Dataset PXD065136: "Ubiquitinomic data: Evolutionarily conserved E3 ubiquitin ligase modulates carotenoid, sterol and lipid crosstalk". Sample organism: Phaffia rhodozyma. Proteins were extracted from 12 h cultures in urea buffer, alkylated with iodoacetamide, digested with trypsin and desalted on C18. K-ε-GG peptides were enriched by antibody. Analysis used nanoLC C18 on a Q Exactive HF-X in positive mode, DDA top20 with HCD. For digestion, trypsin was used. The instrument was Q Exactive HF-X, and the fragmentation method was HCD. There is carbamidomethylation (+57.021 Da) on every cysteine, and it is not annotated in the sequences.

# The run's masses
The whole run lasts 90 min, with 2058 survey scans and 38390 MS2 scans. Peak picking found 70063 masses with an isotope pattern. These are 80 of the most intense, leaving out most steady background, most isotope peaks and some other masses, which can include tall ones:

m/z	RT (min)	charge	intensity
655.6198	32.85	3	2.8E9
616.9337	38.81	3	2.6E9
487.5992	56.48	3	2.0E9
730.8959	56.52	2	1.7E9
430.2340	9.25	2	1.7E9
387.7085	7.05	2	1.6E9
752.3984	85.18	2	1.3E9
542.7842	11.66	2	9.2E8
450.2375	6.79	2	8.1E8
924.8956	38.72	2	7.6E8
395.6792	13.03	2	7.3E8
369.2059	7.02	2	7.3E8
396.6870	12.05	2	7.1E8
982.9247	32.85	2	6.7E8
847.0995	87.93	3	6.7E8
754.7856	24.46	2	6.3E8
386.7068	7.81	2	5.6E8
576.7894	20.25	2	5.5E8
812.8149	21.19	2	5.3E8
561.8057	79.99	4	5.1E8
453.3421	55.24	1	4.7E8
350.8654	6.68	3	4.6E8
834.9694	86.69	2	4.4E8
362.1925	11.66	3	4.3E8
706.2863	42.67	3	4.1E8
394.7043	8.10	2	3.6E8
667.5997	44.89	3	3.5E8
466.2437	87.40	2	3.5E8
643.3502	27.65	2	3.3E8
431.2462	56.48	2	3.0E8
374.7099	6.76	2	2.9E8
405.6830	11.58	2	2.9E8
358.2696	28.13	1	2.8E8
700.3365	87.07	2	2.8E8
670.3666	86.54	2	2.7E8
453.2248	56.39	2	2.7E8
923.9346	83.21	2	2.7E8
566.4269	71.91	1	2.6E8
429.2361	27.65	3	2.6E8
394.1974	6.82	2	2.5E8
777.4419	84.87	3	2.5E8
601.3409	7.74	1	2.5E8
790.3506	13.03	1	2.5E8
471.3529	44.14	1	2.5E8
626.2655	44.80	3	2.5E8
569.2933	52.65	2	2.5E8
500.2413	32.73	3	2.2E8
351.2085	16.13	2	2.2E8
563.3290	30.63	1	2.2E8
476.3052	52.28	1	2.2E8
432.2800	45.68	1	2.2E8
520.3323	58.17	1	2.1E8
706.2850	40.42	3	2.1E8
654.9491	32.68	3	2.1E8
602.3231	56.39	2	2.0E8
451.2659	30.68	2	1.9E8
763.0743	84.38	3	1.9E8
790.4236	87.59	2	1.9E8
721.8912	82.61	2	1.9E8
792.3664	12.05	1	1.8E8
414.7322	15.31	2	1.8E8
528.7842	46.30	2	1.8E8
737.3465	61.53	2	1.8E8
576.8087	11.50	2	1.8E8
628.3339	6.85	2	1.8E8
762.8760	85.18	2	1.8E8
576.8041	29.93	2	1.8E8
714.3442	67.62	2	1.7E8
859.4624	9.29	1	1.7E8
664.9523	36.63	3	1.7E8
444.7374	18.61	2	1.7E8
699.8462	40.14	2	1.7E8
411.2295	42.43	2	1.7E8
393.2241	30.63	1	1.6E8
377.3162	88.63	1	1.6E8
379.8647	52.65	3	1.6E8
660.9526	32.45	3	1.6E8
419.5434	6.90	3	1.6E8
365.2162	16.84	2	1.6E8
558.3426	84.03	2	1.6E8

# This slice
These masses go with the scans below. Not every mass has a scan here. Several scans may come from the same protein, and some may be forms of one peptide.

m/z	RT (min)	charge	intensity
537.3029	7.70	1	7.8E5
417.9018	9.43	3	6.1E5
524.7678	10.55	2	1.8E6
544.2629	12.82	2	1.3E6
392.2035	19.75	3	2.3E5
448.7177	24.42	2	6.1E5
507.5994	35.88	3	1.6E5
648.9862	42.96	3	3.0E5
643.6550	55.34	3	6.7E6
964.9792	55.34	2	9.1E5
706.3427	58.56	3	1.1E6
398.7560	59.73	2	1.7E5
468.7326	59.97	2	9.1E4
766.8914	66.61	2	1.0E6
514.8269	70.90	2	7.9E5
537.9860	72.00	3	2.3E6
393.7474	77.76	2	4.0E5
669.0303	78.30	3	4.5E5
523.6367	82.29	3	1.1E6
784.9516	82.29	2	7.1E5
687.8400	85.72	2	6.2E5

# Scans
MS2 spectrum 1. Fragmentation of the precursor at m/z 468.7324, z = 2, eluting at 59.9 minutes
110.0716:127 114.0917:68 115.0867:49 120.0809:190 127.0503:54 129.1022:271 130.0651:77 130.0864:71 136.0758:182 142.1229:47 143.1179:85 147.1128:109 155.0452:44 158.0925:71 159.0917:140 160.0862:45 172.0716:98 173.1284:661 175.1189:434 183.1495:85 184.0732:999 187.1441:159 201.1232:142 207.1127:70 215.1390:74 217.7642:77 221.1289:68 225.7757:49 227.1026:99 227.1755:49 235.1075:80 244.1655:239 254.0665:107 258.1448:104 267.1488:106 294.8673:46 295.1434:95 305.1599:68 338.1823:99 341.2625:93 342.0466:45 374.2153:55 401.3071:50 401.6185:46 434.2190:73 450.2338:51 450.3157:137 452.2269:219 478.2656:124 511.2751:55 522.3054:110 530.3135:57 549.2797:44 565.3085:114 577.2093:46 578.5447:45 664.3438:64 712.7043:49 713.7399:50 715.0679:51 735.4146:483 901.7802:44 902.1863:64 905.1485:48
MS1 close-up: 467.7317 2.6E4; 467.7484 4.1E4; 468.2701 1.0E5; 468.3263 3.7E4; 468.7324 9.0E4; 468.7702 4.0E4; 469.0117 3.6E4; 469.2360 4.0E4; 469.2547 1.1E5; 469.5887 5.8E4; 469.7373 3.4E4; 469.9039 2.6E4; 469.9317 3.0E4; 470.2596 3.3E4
Peaks accounted for:
y1+: 147.1128
y2+: 244.1655
y4+: 478.2656
y5+: 664.3438
b2+: 172.0716
y1-H2O+: 129.1022
y1-NH3+: 130.0864
b2-NH3+: 155.0452
F immonium: 120.0809
W immonium: 159.0917
Putative peptide: GNTWSFPK
Confidence: highly likely
Protein: Dcp2-domain-containing protein (A0A0F7SIH0, Phaffia rhodozyma)
Further peaks fit a co-eluting peptide: TVGLLGYGR (2+), giving y1+ 175.1189, b2+ 201.1232, b3+ 258.1448, y4+ 452.2269, y5+ 565.3085, y7+ 735.4146

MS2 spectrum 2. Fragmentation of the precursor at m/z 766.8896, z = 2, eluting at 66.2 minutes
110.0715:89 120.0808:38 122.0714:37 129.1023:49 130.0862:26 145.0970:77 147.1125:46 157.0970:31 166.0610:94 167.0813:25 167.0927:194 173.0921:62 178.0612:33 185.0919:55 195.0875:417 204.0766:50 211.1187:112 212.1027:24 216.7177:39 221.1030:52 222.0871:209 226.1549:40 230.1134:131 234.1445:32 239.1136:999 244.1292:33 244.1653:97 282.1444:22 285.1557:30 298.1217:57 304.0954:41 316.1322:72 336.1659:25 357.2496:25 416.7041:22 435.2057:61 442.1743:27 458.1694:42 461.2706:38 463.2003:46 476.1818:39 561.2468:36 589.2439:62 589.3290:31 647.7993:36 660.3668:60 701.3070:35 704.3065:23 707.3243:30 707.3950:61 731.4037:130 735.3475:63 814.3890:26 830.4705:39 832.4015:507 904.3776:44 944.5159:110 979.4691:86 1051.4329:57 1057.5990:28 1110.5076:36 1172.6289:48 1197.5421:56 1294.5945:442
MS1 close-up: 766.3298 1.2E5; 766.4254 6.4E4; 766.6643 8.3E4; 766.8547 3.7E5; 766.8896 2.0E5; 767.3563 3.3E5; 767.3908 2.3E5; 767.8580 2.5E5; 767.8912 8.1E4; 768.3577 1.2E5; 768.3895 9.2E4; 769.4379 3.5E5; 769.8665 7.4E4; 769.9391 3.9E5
Peaks accounted for:
y1+: 147.1125
y2+: 234.1445
y4+: 461.2706
y5+: 589.3290
y6+: 660.3668
y7+: 731.4037
y8+: 830.4705
y9+: 944.5159
y10+: 1057.5990
y11+: 1172.6289
b2+: 173.0921
b3+: 230.1134
b5+: 476.1818
y1-H2O+: 129.1023
y1-NH3+: 130.0862
b3-H2O+: 212.1027
b5-H2O+: 458.1694
a2+: 145.0970
Putative peptide: TAGMDINVAAQNLSK
Confidence: almost certain
Protein: Dcp2-domain-containing protein (A0A0F7SIH0, Phaffia rhodozyma)
Further peaks fit a co-eluting peptide: THPSMFPPSCFPK (2+), giving b2+ 239.1136, y2+ 244.1653, b3+ 336.1659, b6+ 701.3070, y6+ 735.3475, y7+ 832.4015, y8+ 979.4691, y9+ 1110.5076, y10+ 1197.5421, y11+ 1294.5945

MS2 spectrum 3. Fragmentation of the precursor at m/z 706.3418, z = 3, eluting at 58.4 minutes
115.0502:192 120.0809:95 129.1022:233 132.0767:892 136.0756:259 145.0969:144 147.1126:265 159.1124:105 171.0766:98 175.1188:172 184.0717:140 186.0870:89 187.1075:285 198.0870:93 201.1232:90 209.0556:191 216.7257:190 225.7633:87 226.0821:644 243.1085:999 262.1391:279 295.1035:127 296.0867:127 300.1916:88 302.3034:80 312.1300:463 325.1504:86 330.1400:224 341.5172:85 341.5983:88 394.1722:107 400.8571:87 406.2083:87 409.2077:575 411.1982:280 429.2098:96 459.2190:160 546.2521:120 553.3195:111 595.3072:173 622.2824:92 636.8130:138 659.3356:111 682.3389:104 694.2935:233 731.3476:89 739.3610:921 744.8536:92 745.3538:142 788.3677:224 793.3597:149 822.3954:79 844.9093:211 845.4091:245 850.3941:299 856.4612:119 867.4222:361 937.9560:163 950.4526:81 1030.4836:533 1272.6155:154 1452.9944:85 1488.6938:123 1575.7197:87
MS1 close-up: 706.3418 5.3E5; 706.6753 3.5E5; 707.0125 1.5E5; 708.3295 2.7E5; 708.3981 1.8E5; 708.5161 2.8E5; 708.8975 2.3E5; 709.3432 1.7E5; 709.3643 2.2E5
Peaks accounted for:
y1+: 147.1126
y2+: 262.1391
y3+: 409.2077
y5+: 595.3072
y6+: 682.3389
y7+: 739.3610
y8+: 867.4222
y9+: 1030.4836
y10+: 1272.6155
y10++: 636.8130
y12+: 1488.6938
y12++: 744.8536
y13+: 1575.7197
y13++: 788.3677
y14++: 844.9093
y16++: 937.9560
b2+: 243.1085
b3+: 330.1400
b4+: 429.2098
y1-H2O+: 129.1022
y8-NH3+: 850.3941
b2-NH3+: 226.0821
b3-H2O+: 312.1300
b4-H2O+: 411.1982
int SV-CO: 159.1124
int QG: 186.0870
int SV: 187.1075
int LS: 201.1232
int SVL: 300.1916
int K[GG]Y: 406.2083
int SEK[GG]: 459.2190
int SSEK[GG]: 546.2521
int SEK[GG]Y: 622.2824
F immonium: 120.0809
Y immonium: 136.0756
y12++ isotope: 745.3538
y14++ isotope: 845.4091
Putative peptide: NQSVLSSEK[GG]YQGSSVFDK
Confidence: almost certain
Protein: TM7S3/TM198-like domain-containing protein (A0A0F7SQC2, Phaffia rhodozyma)

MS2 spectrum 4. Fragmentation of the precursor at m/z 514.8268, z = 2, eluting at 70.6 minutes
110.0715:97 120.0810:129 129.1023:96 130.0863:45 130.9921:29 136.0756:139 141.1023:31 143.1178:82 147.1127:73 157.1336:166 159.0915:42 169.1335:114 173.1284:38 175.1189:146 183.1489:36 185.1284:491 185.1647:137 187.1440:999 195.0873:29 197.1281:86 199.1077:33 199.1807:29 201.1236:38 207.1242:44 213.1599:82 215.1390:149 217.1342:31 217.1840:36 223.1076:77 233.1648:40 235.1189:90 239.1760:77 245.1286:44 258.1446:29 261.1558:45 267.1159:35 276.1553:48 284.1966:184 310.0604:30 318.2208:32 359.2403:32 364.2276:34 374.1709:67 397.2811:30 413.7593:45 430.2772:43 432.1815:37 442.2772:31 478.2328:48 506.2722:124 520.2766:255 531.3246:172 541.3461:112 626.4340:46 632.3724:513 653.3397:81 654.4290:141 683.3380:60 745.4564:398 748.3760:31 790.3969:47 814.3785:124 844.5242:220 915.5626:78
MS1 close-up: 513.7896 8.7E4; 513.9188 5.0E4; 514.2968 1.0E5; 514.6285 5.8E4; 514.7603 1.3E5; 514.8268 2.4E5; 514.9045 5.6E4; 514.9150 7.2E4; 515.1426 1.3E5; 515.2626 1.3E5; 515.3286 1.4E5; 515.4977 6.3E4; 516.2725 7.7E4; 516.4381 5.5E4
Peaks accounted for:
y1+: 175.1189
y3+: 359.2403
y4+: 430.2772
y5+: 531.3246
y6+: 632.3724
y7+: 745.4564
y8+: 844.5242
y9+: 915.5626
b2+: 185.1284
b3+: 284.1966
b4+: 397.2811
y7-H2O++: 364.2276
y8-H2O++: 413.7593
a2+: 157.1336
Putative peptide: LAVLTTALAR
Confidence: almost certain
Protein: Homoserine kinase (A0A0F7SID1, Phaffia rhodozyma)

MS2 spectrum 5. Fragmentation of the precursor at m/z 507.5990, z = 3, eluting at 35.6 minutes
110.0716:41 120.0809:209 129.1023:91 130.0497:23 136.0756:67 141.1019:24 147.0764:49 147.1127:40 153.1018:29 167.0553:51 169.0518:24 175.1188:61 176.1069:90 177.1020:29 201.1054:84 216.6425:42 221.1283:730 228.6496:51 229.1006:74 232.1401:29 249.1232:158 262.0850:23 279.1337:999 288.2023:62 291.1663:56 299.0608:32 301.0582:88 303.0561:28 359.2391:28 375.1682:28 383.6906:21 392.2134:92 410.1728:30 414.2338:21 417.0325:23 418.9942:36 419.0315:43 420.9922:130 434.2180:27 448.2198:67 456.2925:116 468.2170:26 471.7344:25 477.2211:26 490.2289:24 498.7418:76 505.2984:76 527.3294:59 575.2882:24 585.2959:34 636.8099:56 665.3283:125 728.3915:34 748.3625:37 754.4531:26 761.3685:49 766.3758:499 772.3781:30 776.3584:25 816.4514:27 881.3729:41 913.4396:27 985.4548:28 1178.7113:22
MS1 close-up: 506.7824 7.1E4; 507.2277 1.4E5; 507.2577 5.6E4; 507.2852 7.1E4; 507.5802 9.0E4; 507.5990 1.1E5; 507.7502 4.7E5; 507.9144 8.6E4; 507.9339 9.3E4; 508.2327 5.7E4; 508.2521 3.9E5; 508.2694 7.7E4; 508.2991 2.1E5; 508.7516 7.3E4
Peaks accounted for:
y1+: 175.1188
y2+: 288.2023
y3+: 359.2391
y4+: 456.2925
y4++: 228.6496
y5+: 527.3294
y8+: 754.4531
b10+: 881.3729
a2+: 147.0764
H immonium: 110.0716
Putative peptide: SSPHSSSPGGLAPALR
Confidence: highly likely
Protein: Zinc finger, C2H2 (A0A0F7SRF9, Phaffia rhodozyma)
Further peaks fit a co-eluting peptide: TFTCLTGSK (2+), giving y1+ 147.1127, b2+ 249.1232, y3+ 291.1663, y4+ 392.2134, y5+ 505.2984, y6+ 665.3283, y7+ 766.3758, y8+ 913.4396

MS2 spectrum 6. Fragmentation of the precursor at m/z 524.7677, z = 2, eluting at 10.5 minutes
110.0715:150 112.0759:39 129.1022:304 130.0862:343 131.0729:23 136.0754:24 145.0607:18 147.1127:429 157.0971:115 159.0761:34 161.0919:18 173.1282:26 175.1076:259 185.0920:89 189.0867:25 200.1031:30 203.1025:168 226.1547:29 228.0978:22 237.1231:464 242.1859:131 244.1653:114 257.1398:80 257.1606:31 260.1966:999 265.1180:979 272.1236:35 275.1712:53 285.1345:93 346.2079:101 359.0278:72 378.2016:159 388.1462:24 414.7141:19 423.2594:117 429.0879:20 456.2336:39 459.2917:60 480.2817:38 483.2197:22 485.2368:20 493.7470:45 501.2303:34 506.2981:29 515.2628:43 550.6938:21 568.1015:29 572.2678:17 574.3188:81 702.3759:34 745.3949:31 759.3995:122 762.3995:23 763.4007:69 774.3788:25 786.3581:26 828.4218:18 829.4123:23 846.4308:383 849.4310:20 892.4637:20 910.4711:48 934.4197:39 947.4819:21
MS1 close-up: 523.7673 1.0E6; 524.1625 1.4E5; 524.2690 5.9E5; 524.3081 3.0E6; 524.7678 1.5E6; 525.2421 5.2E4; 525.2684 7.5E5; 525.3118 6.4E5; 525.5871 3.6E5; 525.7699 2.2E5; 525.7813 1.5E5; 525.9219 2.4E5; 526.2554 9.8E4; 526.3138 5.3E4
Peaks accounted for:
y1+: 147.1127
y2+: 275.1712
y3+: 346.2079
y4+: 459.2917
y5+: 574.3188
y6+: 702.3759
y7+: 759.3995
y8+: 846.4308
y9+: 947.4819
b2+: 203.1025
y1-H2O+: 129.1022
y1-NH3+: 130.0862
y2-H2O+: 257.1606
y8-H2O+: 828.4218
y8-NH3+: 829.4123
y8-H2O++: 414.7141
b2-H2O+: 185.0920
b3-H2O+: 272.1236
a2+: 175.1076
int SGQD: 388.1462
Putative peptide: TTSGQDLAQK
Confidence: almost certain
Protein: Nuclear protein localization protein 4 (A0A0F7SKX8, Phaffia rhodozyma)

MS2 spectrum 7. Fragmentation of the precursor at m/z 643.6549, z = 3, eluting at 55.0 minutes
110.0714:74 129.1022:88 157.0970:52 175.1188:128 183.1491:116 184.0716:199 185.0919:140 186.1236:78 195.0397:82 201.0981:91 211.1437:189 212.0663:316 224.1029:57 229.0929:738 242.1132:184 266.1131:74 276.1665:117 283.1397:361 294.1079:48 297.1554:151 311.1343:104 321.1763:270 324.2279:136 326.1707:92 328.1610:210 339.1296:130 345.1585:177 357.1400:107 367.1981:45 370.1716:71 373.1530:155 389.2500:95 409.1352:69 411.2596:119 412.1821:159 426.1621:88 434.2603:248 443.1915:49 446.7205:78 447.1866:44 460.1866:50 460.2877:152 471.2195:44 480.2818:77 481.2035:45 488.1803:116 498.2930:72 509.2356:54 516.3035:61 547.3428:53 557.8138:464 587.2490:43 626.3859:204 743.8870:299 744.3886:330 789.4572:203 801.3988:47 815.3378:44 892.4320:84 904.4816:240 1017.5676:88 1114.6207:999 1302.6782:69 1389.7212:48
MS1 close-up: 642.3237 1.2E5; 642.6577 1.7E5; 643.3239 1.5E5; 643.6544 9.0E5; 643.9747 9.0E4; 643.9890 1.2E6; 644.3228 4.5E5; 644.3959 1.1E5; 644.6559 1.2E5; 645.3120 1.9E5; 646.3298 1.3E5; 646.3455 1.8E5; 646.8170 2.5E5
Peaks accounted for:
y1+: 175.1188
y2+: 276.1665
y3+: 389.2500
y4+: 460.2877
y6+: 789.4572
y7+: 904.4816
y8+: 1017.5676
y9+: 1114.6207
y9++: 557.8138
y11+: 1302.6782
y12+: 1389.7212
y13++: 743.8870
y14++: 801.3988
b2+: 229.0929
b3+: 328.1610
b4+: 443.1915
b8+: 815.3378
y3-H2O++: 186.1236
b2-NH3+: 212.0663
b3-NH3+: 311.1343
b4-NH3+: 426.1621
a2+: 201.0981
int PS-CO: 157.0970
int PL-CO: 183.1491
int PS: 185.0919
int PL: 211.1437
int PSG-H2O: 224.1029
int PSG: 242.1132
int PLD: 326.1707
int DPSG: 357.1400
int PSGM: 373.1530
y13++ isotope: 744.3886
Putative peptide: NNVDPSGMPLDSK[GG]AITR
Confidence: almost certain
Protein: Uncharacterized protein (A0A0F7SN60, Phaffia rhodozyma)

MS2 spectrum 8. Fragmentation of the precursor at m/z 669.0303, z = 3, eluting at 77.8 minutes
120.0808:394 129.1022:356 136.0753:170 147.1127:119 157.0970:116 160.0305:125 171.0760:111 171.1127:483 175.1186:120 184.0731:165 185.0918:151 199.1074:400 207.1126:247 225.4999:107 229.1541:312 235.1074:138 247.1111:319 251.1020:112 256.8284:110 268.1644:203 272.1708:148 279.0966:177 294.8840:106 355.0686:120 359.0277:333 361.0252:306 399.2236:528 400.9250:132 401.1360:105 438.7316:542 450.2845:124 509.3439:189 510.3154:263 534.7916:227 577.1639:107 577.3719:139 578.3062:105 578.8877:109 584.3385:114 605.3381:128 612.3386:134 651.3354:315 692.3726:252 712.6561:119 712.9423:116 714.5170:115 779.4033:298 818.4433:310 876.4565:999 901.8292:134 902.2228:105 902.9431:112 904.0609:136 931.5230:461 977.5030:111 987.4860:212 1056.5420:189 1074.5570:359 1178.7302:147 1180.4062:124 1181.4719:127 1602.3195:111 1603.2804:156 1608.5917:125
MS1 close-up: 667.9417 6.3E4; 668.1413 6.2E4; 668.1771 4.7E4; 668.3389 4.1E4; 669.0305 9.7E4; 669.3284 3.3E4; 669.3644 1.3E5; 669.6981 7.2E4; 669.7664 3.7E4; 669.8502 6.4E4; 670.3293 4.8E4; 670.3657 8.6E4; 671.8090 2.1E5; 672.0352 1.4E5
Peaks accounted for:
y1+: 175.1186
y2+: 272.1708
y5+: 605.3381
y6+: 692.3726
y7+: 779.4033
y8+: 876.4565
y8++: 438.7316
y9+: 977.5030
y10+: 1074.5570
b2+: 235.1074
b8+: 818.4433
b9+: 931.5230
y10-H2O+: 1056.5420
a2+: 207.1126
int PVA: 268.1644
F immonium: 120.0808
Y immonium: 136.0753
Putative peptide: SFSTKPVAIPTPSSGYLPR
Confidence: almost certain
Protein: Zinc finger, C2H2 (A0A0F7SRF9, Phaffia rhodozyma)

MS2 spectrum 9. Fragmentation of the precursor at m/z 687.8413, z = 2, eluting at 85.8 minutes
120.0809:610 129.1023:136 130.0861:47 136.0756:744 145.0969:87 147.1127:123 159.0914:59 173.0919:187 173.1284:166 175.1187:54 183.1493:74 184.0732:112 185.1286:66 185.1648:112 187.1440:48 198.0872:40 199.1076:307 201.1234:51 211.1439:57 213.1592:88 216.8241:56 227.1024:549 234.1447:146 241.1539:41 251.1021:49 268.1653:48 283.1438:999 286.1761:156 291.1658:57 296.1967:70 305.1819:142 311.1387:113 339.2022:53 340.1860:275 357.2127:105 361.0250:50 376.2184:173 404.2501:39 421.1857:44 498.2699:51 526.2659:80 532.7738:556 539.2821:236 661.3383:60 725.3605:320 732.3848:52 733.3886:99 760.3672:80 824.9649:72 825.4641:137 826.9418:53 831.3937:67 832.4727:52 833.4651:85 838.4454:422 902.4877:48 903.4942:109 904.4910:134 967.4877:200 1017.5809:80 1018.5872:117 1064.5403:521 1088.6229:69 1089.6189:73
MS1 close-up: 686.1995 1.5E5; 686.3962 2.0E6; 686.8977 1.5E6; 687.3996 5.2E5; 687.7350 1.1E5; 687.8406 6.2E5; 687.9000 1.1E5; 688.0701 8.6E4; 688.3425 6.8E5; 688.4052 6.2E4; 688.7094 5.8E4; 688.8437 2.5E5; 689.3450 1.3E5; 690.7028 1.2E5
Peaks accounted for:
y1+: 147.1127
y2+: 234.1447
y3+: 305.1819
y4+: 376.2184
y5+: 539.2821
y6+: 725.3605
y7+: 838.4454
y8+: 967.4877
y9+: 1064.5403
y9++: 532.7738
b2+: 311.1387
y1-H2O+: 129.1023
y1-NH3+: 130.0861
a2+: 283.1438
int PE-CO: 199.1076
int PE: 227.1024
int PEL: 340.1860
int WYA: 421.1857
int PELW: 526.2659
int PELWYA: 760.3672
F immonium: 120.0809
Y immonium: 136.0756
W immonium: 159.0914
Putative peptide: FYPELWYAASK
Confidence: almost certain
Protein: mRNA 3'-end-processing protein RNA14 (A0A0F7SWP6, Phaffia rhodozyma)

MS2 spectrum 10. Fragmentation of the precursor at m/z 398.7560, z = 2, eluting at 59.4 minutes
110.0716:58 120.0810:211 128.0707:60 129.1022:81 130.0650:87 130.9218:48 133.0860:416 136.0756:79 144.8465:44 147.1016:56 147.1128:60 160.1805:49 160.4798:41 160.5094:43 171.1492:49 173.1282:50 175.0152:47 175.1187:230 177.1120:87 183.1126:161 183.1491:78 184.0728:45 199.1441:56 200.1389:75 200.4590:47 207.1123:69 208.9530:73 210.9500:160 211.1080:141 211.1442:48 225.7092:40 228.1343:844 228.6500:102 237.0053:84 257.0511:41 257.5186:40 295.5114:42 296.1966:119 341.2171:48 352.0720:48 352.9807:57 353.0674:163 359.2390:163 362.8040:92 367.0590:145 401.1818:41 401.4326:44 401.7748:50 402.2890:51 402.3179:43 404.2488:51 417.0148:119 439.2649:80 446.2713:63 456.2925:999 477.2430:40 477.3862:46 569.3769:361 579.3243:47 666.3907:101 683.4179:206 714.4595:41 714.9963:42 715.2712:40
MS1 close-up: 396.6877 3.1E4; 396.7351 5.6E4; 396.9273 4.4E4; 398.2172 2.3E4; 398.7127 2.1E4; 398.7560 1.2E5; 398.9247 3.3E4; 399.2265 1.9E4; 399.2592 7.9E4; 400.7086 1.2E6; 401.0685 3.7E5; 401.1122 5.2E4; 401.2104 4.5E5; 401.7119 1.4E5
Peaks accounted for:
y1+: 175.1187
y3+: 359.2390
y4+: 456.2925
y4++: 228.6500
y5+: 569.3769
y6+: 683.4179
b2+: 228.1343
b3+: 341.2171
y4-NH3+: 439.2649
y6-NH3+: 666.3907
b2-NH3+: 211.1080
a2+: 200.1389
int LP-CO: 183.1491
int LP: 211.1442
Putative peptide: LNLPLAR
Confidence: almost certain
Protein: Homoserine kinase (A0A0F7SID1, Phaffia rhodozyma)

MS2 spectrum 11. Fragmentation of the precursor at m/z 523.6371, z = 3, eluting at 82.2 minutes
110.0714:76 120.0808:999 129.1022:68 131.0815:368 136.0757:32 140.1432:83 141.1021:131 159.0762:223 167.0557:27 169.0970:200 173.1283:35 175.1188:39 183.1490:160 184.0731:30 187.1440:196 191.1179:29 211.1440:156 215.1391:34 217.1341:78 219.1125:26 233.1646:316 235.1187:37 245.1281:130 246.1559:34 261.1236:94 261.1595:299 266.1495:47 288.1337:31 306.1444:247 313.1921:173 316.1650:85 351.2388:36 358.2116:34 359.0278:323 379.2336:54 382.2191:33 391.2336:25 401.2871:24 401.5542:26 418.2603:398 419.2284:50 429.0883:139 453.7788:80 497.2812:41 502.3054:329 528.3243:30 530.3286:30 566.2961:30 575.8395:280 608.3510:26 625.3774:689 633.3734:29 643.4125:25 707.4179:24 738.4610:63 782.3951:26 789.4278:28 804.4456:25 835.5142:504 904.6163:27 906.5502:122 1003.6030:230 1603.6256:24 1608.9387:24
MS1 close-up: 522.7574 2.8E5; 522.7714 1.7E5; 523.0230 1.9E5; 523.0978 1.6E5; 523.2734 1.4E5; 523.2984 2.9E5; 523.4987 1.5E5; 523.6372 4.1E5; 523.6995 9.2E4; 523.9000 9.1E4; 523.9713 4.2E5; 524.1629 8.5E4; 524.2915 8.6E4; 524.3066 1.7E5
Peaks accounted for:
y4+: 528.3243
y5+: 625.3774
y5++: 313.1921
y6+: 738.4610
y7+: 835.5142
y7++: 418.2603
y8+: 906.5502
y8++: 453.7788
y9+: 1003.6030
y9++: 502.3054
y10++: 575.8395
b2+: 159.0762
b3+: 306.1444
b4+: 419.2284
b5+: 566.2961
y1-H2O+: 129.1022
y5-NH3+: 608.3510
b3-H2O+: 288.1337
a2+: 131.0815
a4+: 391.2336
int PA-CO: 141.1021
int PA: 169.0970
int PL-CO: 183.1490
int AF-CO: 191.1179
int PL: 211.1440
int FP-CO: 217.1341
int AF: 219.1125
int FL-CO: 233.1646
int FP: 245.1281
int FL: 261.1595
int PAP: 266.1495
int FPA: 316.1650
int LFP: 358.2116
int PAPL: 379.2336
int PQR: 382.2191
F immonium: 120.0808
Putative peptide: SAFLFPAPLPQRPK
Confidence: almost certain
Protein: mRNA 3'-end-processing protein RNA14 (A0A0F7SWP6, Phaffia rhodozyma)

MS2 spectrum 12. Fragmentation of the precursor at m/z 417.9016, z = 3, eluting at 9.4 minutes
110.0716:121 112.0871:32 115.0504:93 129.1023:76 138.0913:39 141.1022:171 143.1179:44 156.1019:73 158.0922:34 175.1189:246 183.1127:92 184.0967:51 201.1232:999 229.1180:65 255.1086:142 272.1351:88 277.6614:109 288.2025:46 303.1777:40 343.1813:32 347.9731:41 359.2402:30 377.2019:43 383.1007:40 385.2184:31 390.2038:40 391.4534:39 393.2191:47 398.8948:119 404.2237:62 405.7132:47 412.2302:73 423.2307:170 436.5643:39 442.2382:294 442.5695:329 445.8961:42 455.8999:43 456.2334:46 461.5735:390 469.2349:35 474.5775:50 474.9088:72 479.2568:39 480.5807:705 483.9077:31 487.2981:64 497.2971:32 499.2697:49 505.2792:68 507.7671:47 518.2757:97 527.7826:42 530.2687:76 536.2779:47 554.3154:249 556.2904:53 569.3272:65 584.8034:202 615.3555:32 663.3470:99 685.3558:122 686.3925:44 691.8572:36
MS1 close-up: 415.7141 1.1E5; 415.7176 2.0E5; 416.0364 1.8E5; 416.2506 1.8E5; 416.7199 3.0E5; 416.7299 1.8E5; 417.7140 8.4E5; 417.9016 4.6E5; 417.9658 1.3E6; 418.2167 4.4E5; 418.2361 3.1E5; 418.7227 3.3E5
Peaks accounted for:
y1+: 175.1189
y3+: 359.2402
y4+: 487.2981
y5+: 615.3555
y6+: 686.3925
y7++: 412.2302
y9++: 505.2792
y1-NH3+: 158.0922
H immonium: 110.0716
R-NH3 immonium: 112.0871
Putative peptide: K[GG]SVHAQQLAR
Confidence: highly likely
Protein: TM7S3/TM198-like domain-containing protein (A0A0F7SQC2, Phaffia rhodozyma)

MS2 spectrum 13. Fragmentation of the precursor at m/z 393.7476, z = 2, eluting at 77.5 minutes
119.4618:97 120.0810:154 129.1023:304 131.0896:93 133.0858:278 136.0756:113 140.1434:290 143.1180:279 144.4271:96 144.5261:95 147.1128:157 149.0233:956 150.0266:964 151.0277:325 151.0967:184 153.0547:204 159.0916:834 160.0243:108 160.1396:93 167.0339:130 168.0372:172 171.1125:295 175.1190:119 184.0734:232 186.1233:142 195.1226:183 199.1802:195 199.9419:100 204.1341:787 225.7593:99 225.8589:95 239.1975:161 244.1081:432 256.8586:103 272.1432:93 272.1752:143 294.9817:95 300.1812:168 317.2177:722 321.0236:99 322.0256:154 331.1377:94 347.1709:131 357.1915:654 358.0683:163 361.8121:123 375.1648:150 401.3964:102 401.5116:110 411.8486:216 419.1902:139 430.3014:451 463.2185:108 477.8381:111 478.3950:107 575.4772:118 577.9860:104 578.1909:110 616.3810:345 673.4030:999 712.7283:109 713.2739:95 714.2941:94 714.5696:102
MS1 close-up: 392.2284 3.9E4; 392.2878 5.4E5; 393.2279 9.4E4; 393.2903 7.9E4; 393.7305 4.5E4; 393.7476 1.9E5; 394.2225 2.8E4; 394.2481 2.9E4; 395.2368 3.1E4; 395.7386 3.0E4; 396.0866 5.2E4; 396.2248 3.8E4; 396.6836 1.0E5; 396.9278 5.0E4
Peaks accounted for:
y1+: 147.1128
y2+: 204.1341
y3+: 317.2177
y4+: 430.3014
y5+: 616.3810
y6+: 673.4030
b2+: 171.1125
b3+: 357.1915
y1-H2O+: 129.1023
y2-H2O+: 186.1233
y5-NH3++: 300.1812
a2+: 143.1180
W immonium: 159.0916
Putative peptide: LGWLIGK
Confidence: almost certain
Protein: Nuclear protein localization protein 4 (A0A0F7SKX8, Phaffia rhodozyma)

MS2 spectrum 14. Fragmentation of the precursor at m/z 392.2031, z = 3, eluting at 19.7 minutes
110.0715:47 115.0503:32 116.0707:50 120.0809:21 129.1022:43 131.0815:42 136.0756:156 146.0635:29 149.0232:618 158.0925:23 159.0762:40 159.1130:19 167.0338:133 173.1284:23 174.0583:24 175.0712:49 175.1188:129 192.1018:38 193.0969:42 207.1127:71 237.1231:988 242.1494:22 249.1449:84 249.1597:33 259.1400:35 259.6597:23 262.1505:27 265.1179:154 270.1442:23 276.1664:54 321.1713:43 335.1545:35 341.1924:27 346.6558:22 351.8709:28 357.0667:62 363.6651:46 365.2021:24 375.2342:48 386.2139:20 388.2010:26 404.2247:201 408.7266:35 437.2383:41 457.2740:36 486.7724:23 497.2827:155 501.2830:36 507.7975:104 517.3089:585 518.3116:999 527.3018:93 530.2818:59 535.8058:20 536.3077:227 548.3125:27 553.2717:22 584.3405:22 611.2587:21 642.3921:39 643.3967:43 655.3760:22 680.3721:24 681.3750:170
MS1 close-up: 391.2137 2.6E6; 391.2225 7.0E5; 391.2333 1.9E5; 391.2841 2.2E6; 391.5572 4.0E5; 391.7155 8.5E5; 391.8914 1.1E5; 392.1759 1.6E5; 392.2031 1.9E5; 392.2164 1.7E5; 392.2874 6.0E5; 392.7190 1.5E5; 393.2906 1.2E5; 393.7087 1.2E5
Peaks accounted for:
y1+: 175.1188
y4+: 530.2818
y6++: 437.2383
y7++: 486.7724
y1-NH3+: 158.0925
a2+: 175.0712
H immonium: 110.0715
F immonium: 120.0809
Putative peptide: DSVTK[GG]HFAR
Confidence: highly likely
Protein: mRNA 3'-end-processing protein RNA14 (A0A0F7SWP6, Phaffia rhodozyma)

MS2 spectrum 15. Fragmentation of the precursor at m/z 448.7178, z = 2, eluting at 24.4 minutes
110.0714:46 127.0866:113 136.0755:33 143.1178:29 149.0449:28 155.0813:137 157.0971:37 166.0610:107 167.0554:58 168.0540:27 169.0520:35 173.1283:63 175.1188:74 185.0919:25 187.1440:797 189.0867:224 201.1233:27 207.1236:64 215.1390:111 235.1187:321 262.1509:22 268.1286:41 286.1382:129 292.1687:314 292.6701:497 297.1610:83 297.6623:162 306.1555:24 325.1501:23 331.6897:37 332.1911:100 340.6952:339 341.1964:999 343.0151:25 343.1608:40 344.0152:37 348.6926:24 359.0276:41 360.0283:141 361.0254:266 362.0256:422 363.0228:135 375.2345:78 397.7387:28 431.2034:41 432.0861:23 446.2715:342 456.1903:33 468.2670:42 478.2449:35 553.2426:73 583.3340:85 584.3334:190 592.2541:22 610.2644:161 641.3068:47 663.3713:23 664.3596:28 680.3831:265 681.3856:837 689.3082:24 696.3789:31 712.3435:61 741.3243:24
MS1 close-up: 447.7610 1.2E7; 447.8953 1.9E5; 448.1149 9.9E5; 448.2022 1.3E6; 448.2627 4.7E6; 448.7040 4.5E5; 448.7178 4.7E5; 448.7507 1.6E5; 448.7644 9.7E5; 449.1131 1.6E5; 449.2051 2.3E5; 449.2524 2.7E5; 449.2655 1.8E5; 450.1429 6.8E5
Peaks accounted for:
y1+: 175.1188
y4+: 478.2449
y5+: 641.3068
y6+: 712.3435
b2+: 185.0919
a2+: 157.0971
Y immonium: 136.0755
Putative peptide: SPAYMTAR
Confidence: highly likely
Protein: mRNA 3'-end-processing protein RNA14 (A0A0F7SWP6, Phaffia rhodozyma)

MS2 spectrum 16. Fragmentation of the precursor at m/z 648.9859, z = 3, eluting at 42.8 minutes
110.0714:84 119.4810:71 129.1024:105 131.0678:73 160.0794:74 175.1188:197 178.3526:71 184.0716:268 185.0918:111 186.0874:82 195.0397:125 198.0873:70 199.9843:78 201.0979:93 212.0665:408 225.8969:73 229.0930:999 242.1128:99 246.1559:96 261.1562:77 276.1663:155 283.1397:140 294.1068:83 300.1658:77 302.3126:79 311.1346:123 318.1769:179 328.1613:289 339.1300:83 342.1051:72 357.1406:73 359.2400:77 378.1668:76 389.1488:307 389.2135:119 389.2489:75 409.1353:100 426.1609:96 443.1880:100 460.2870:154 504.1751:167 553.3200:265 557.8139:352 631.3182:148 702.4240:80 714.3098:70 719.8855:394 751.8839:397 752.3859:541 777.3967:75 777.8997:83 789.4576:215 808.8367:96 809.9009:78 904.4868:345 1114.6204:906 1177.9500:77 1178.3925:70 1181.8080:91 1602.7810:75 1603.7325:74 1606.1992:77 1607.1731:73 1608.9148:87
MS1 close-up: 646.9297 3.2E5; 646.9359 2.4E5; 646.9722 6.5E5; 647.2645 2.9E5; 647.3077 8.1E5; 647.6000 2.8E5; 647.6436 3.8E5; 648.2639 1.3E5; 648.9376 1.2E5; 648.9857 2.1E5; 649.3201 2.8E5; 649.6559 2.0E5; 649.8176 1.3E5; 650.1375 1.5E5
Against scan 7, this peptide measures about 15.99 Da heavier. Recurring here: that scan's y1+, y2+, y3+, y4+, y6+, y7+, y9+ and y9++. Shifted by that mass, divided by the ion's charge: that scan's y13++ to 751.8839.
Peaks accounted for:
y1+: 175.1188
y2+: 276.1663
y3+: 389.2489
y4+: 460.2870
y5+: 702.4240
y6+: 789.4576
y7+: 904.4868
y9+: 1114.6204
y9++: 557.8139
y13++: 751.8839
b2+: 229.0930
b3+: 328.1613
b4+: 443.1880
y13-CH4SO++: 719.8855
b2-NH3+: 212.0665
b3-NH3+: 311.1346
b4-NH3+: 426.1609
a2+: 201.0979
a3+: 300.1658
int PS: 185.0918
int PSG: 242.1128
int DPSG: 357.1406
int PSGM[Oxidation]: 389.1488
y13++ isotope: 752.3859
Putative peptide: NNVDPSGM[Oxidation]PLDSK[GG]AITR
Confidence: almost certain
Protein: Uncharacterized protein (A0A0F7SN60, Phaffia rhodozyma)

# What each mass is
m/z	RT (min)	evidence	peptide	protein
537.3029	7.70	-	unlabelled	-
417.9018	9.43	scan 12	K[GG]SVHAQQLAR	TM7S3/TM198-like domain-containing protein (A0A0F7SQC2)
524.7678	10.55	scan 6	TTSGQDLAQK	Nuclear protein localization protein 4 (A0A0F7SKX8)
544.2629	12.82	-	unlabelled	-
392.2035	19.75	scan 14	DSVTK[GG]HFAR	mRNA 3'-end-processing protein RNA14 (A0A0F7SWP6)
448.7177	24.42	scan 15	SPAYMTAR	mRNA 3'-end-processing protein RNA14 (A0A0F7SWP6)
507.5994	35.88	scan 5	SSPHSSSPGGLAPALR	Zinc finger, C2H2 (A0A0F7SRF9)
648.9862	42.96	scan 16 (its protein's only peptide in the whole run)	NNVDPSGM[Oxidation]PLDSK[GG]AITR	Uncharacterized protein (A0A0F7SN60) (rests on one peptide)
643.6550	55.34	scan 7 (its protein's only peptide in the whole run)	NNVDPSGMPLDSK[GG]AITR	Uncharacterized protein (A0A0F7SN60) (rests on one peptide)
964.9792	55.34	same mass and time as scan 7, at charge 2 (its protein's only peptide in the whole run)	NNVDPSGMPLDSK[GG]AITR	Uncharacterized protein (A0A0F7SN60) (rests on one peptide)
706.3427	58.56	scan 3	NQSVLSSEK[GG]YQGSSVFDK	TM7S3/TM198-like domain-containing protein (A0A0F7SQC2)
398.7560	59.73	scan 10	LNLPLAR	Homoserine kinase (A0A0F7SID1)
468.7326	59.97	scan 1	GNTWSFPK	Dcp2-domain-containing protein (A0A0F7SIH0)
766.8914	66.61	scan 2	TAGMDINVAAQNLSK	Dcp2-domain-containing protein (A0A0F7SIH0)
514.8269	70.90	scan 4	LAVLTTALAR	Homoserine kinase (A0A0F7SID1)
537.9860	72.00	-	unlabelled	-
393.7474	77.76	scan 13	LGWLIGK	Nuclear protein localization protein 4 (A0A0F7SKX8)
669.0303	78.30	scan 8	SFSTKPVAIPTPSSGYLPR	Zinc finger, C2H2 (A0A0F7SRF9)
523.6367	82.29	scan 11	SAFLFPAPLPQRPK	mRNA 3'-end-processing protein RNA14 (A0A0F7SWP6)
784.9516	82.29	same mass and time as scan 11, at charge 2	SAFLFPAPLPQRPK	mRNA 3'-end-processing protein RNA14 (A0A0F7SWP6)
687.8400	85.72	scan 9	FYPELWYAASK	mRNA 3'-end-processing protein RNA14 (A0A0F7SWP6)

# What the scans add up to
- Scans 1 and 2: 2 peptides of Dcp2-domain-containing protein (A0A0F7SIH0, Phaffia rhodozyma). These scans cover residues 141-148 and 593-607 of its 1043 residues.
- Scans 3 and 12: 2 peptides of TM7S3/TM198-like domain-containing protein (A0A0F7SQC2, Phaffia rhodozyma). These scans cover residues 344-353 and 376-393 of its 704 residues.
- Scans 4 and 10: 2 peptides of Homoserine kinase (A0A0F7SID1, Phaffia rhodozyma). These scans cover residues 126-132 and 249-258 of its 362 residues.
- Scans 5 and 8: 2 peptides of Zinc finger, C2H2 (A0A0F7SRF9, Phaffia rhodozyma). These scans cover residues 58-76 and 386-401 of its 598 residues.
- Scans 6 and 13: 2 peptides of Nuclear protein localization protein 4 (A0A0F7SKX8, Phaffia rhodozyma). These scans cover residues 22-31 and 287-293 of its 1813 residues.
- Scans 9, 11, 14 and 15: 4 peptides of mRNA 3'-end-processing protein RNA14 (A0A0F7SWP6, Phaffia rhodozyma). These scans cover residues 441-448, 461-474, 524-534 and 809-817 of its 1143 residues.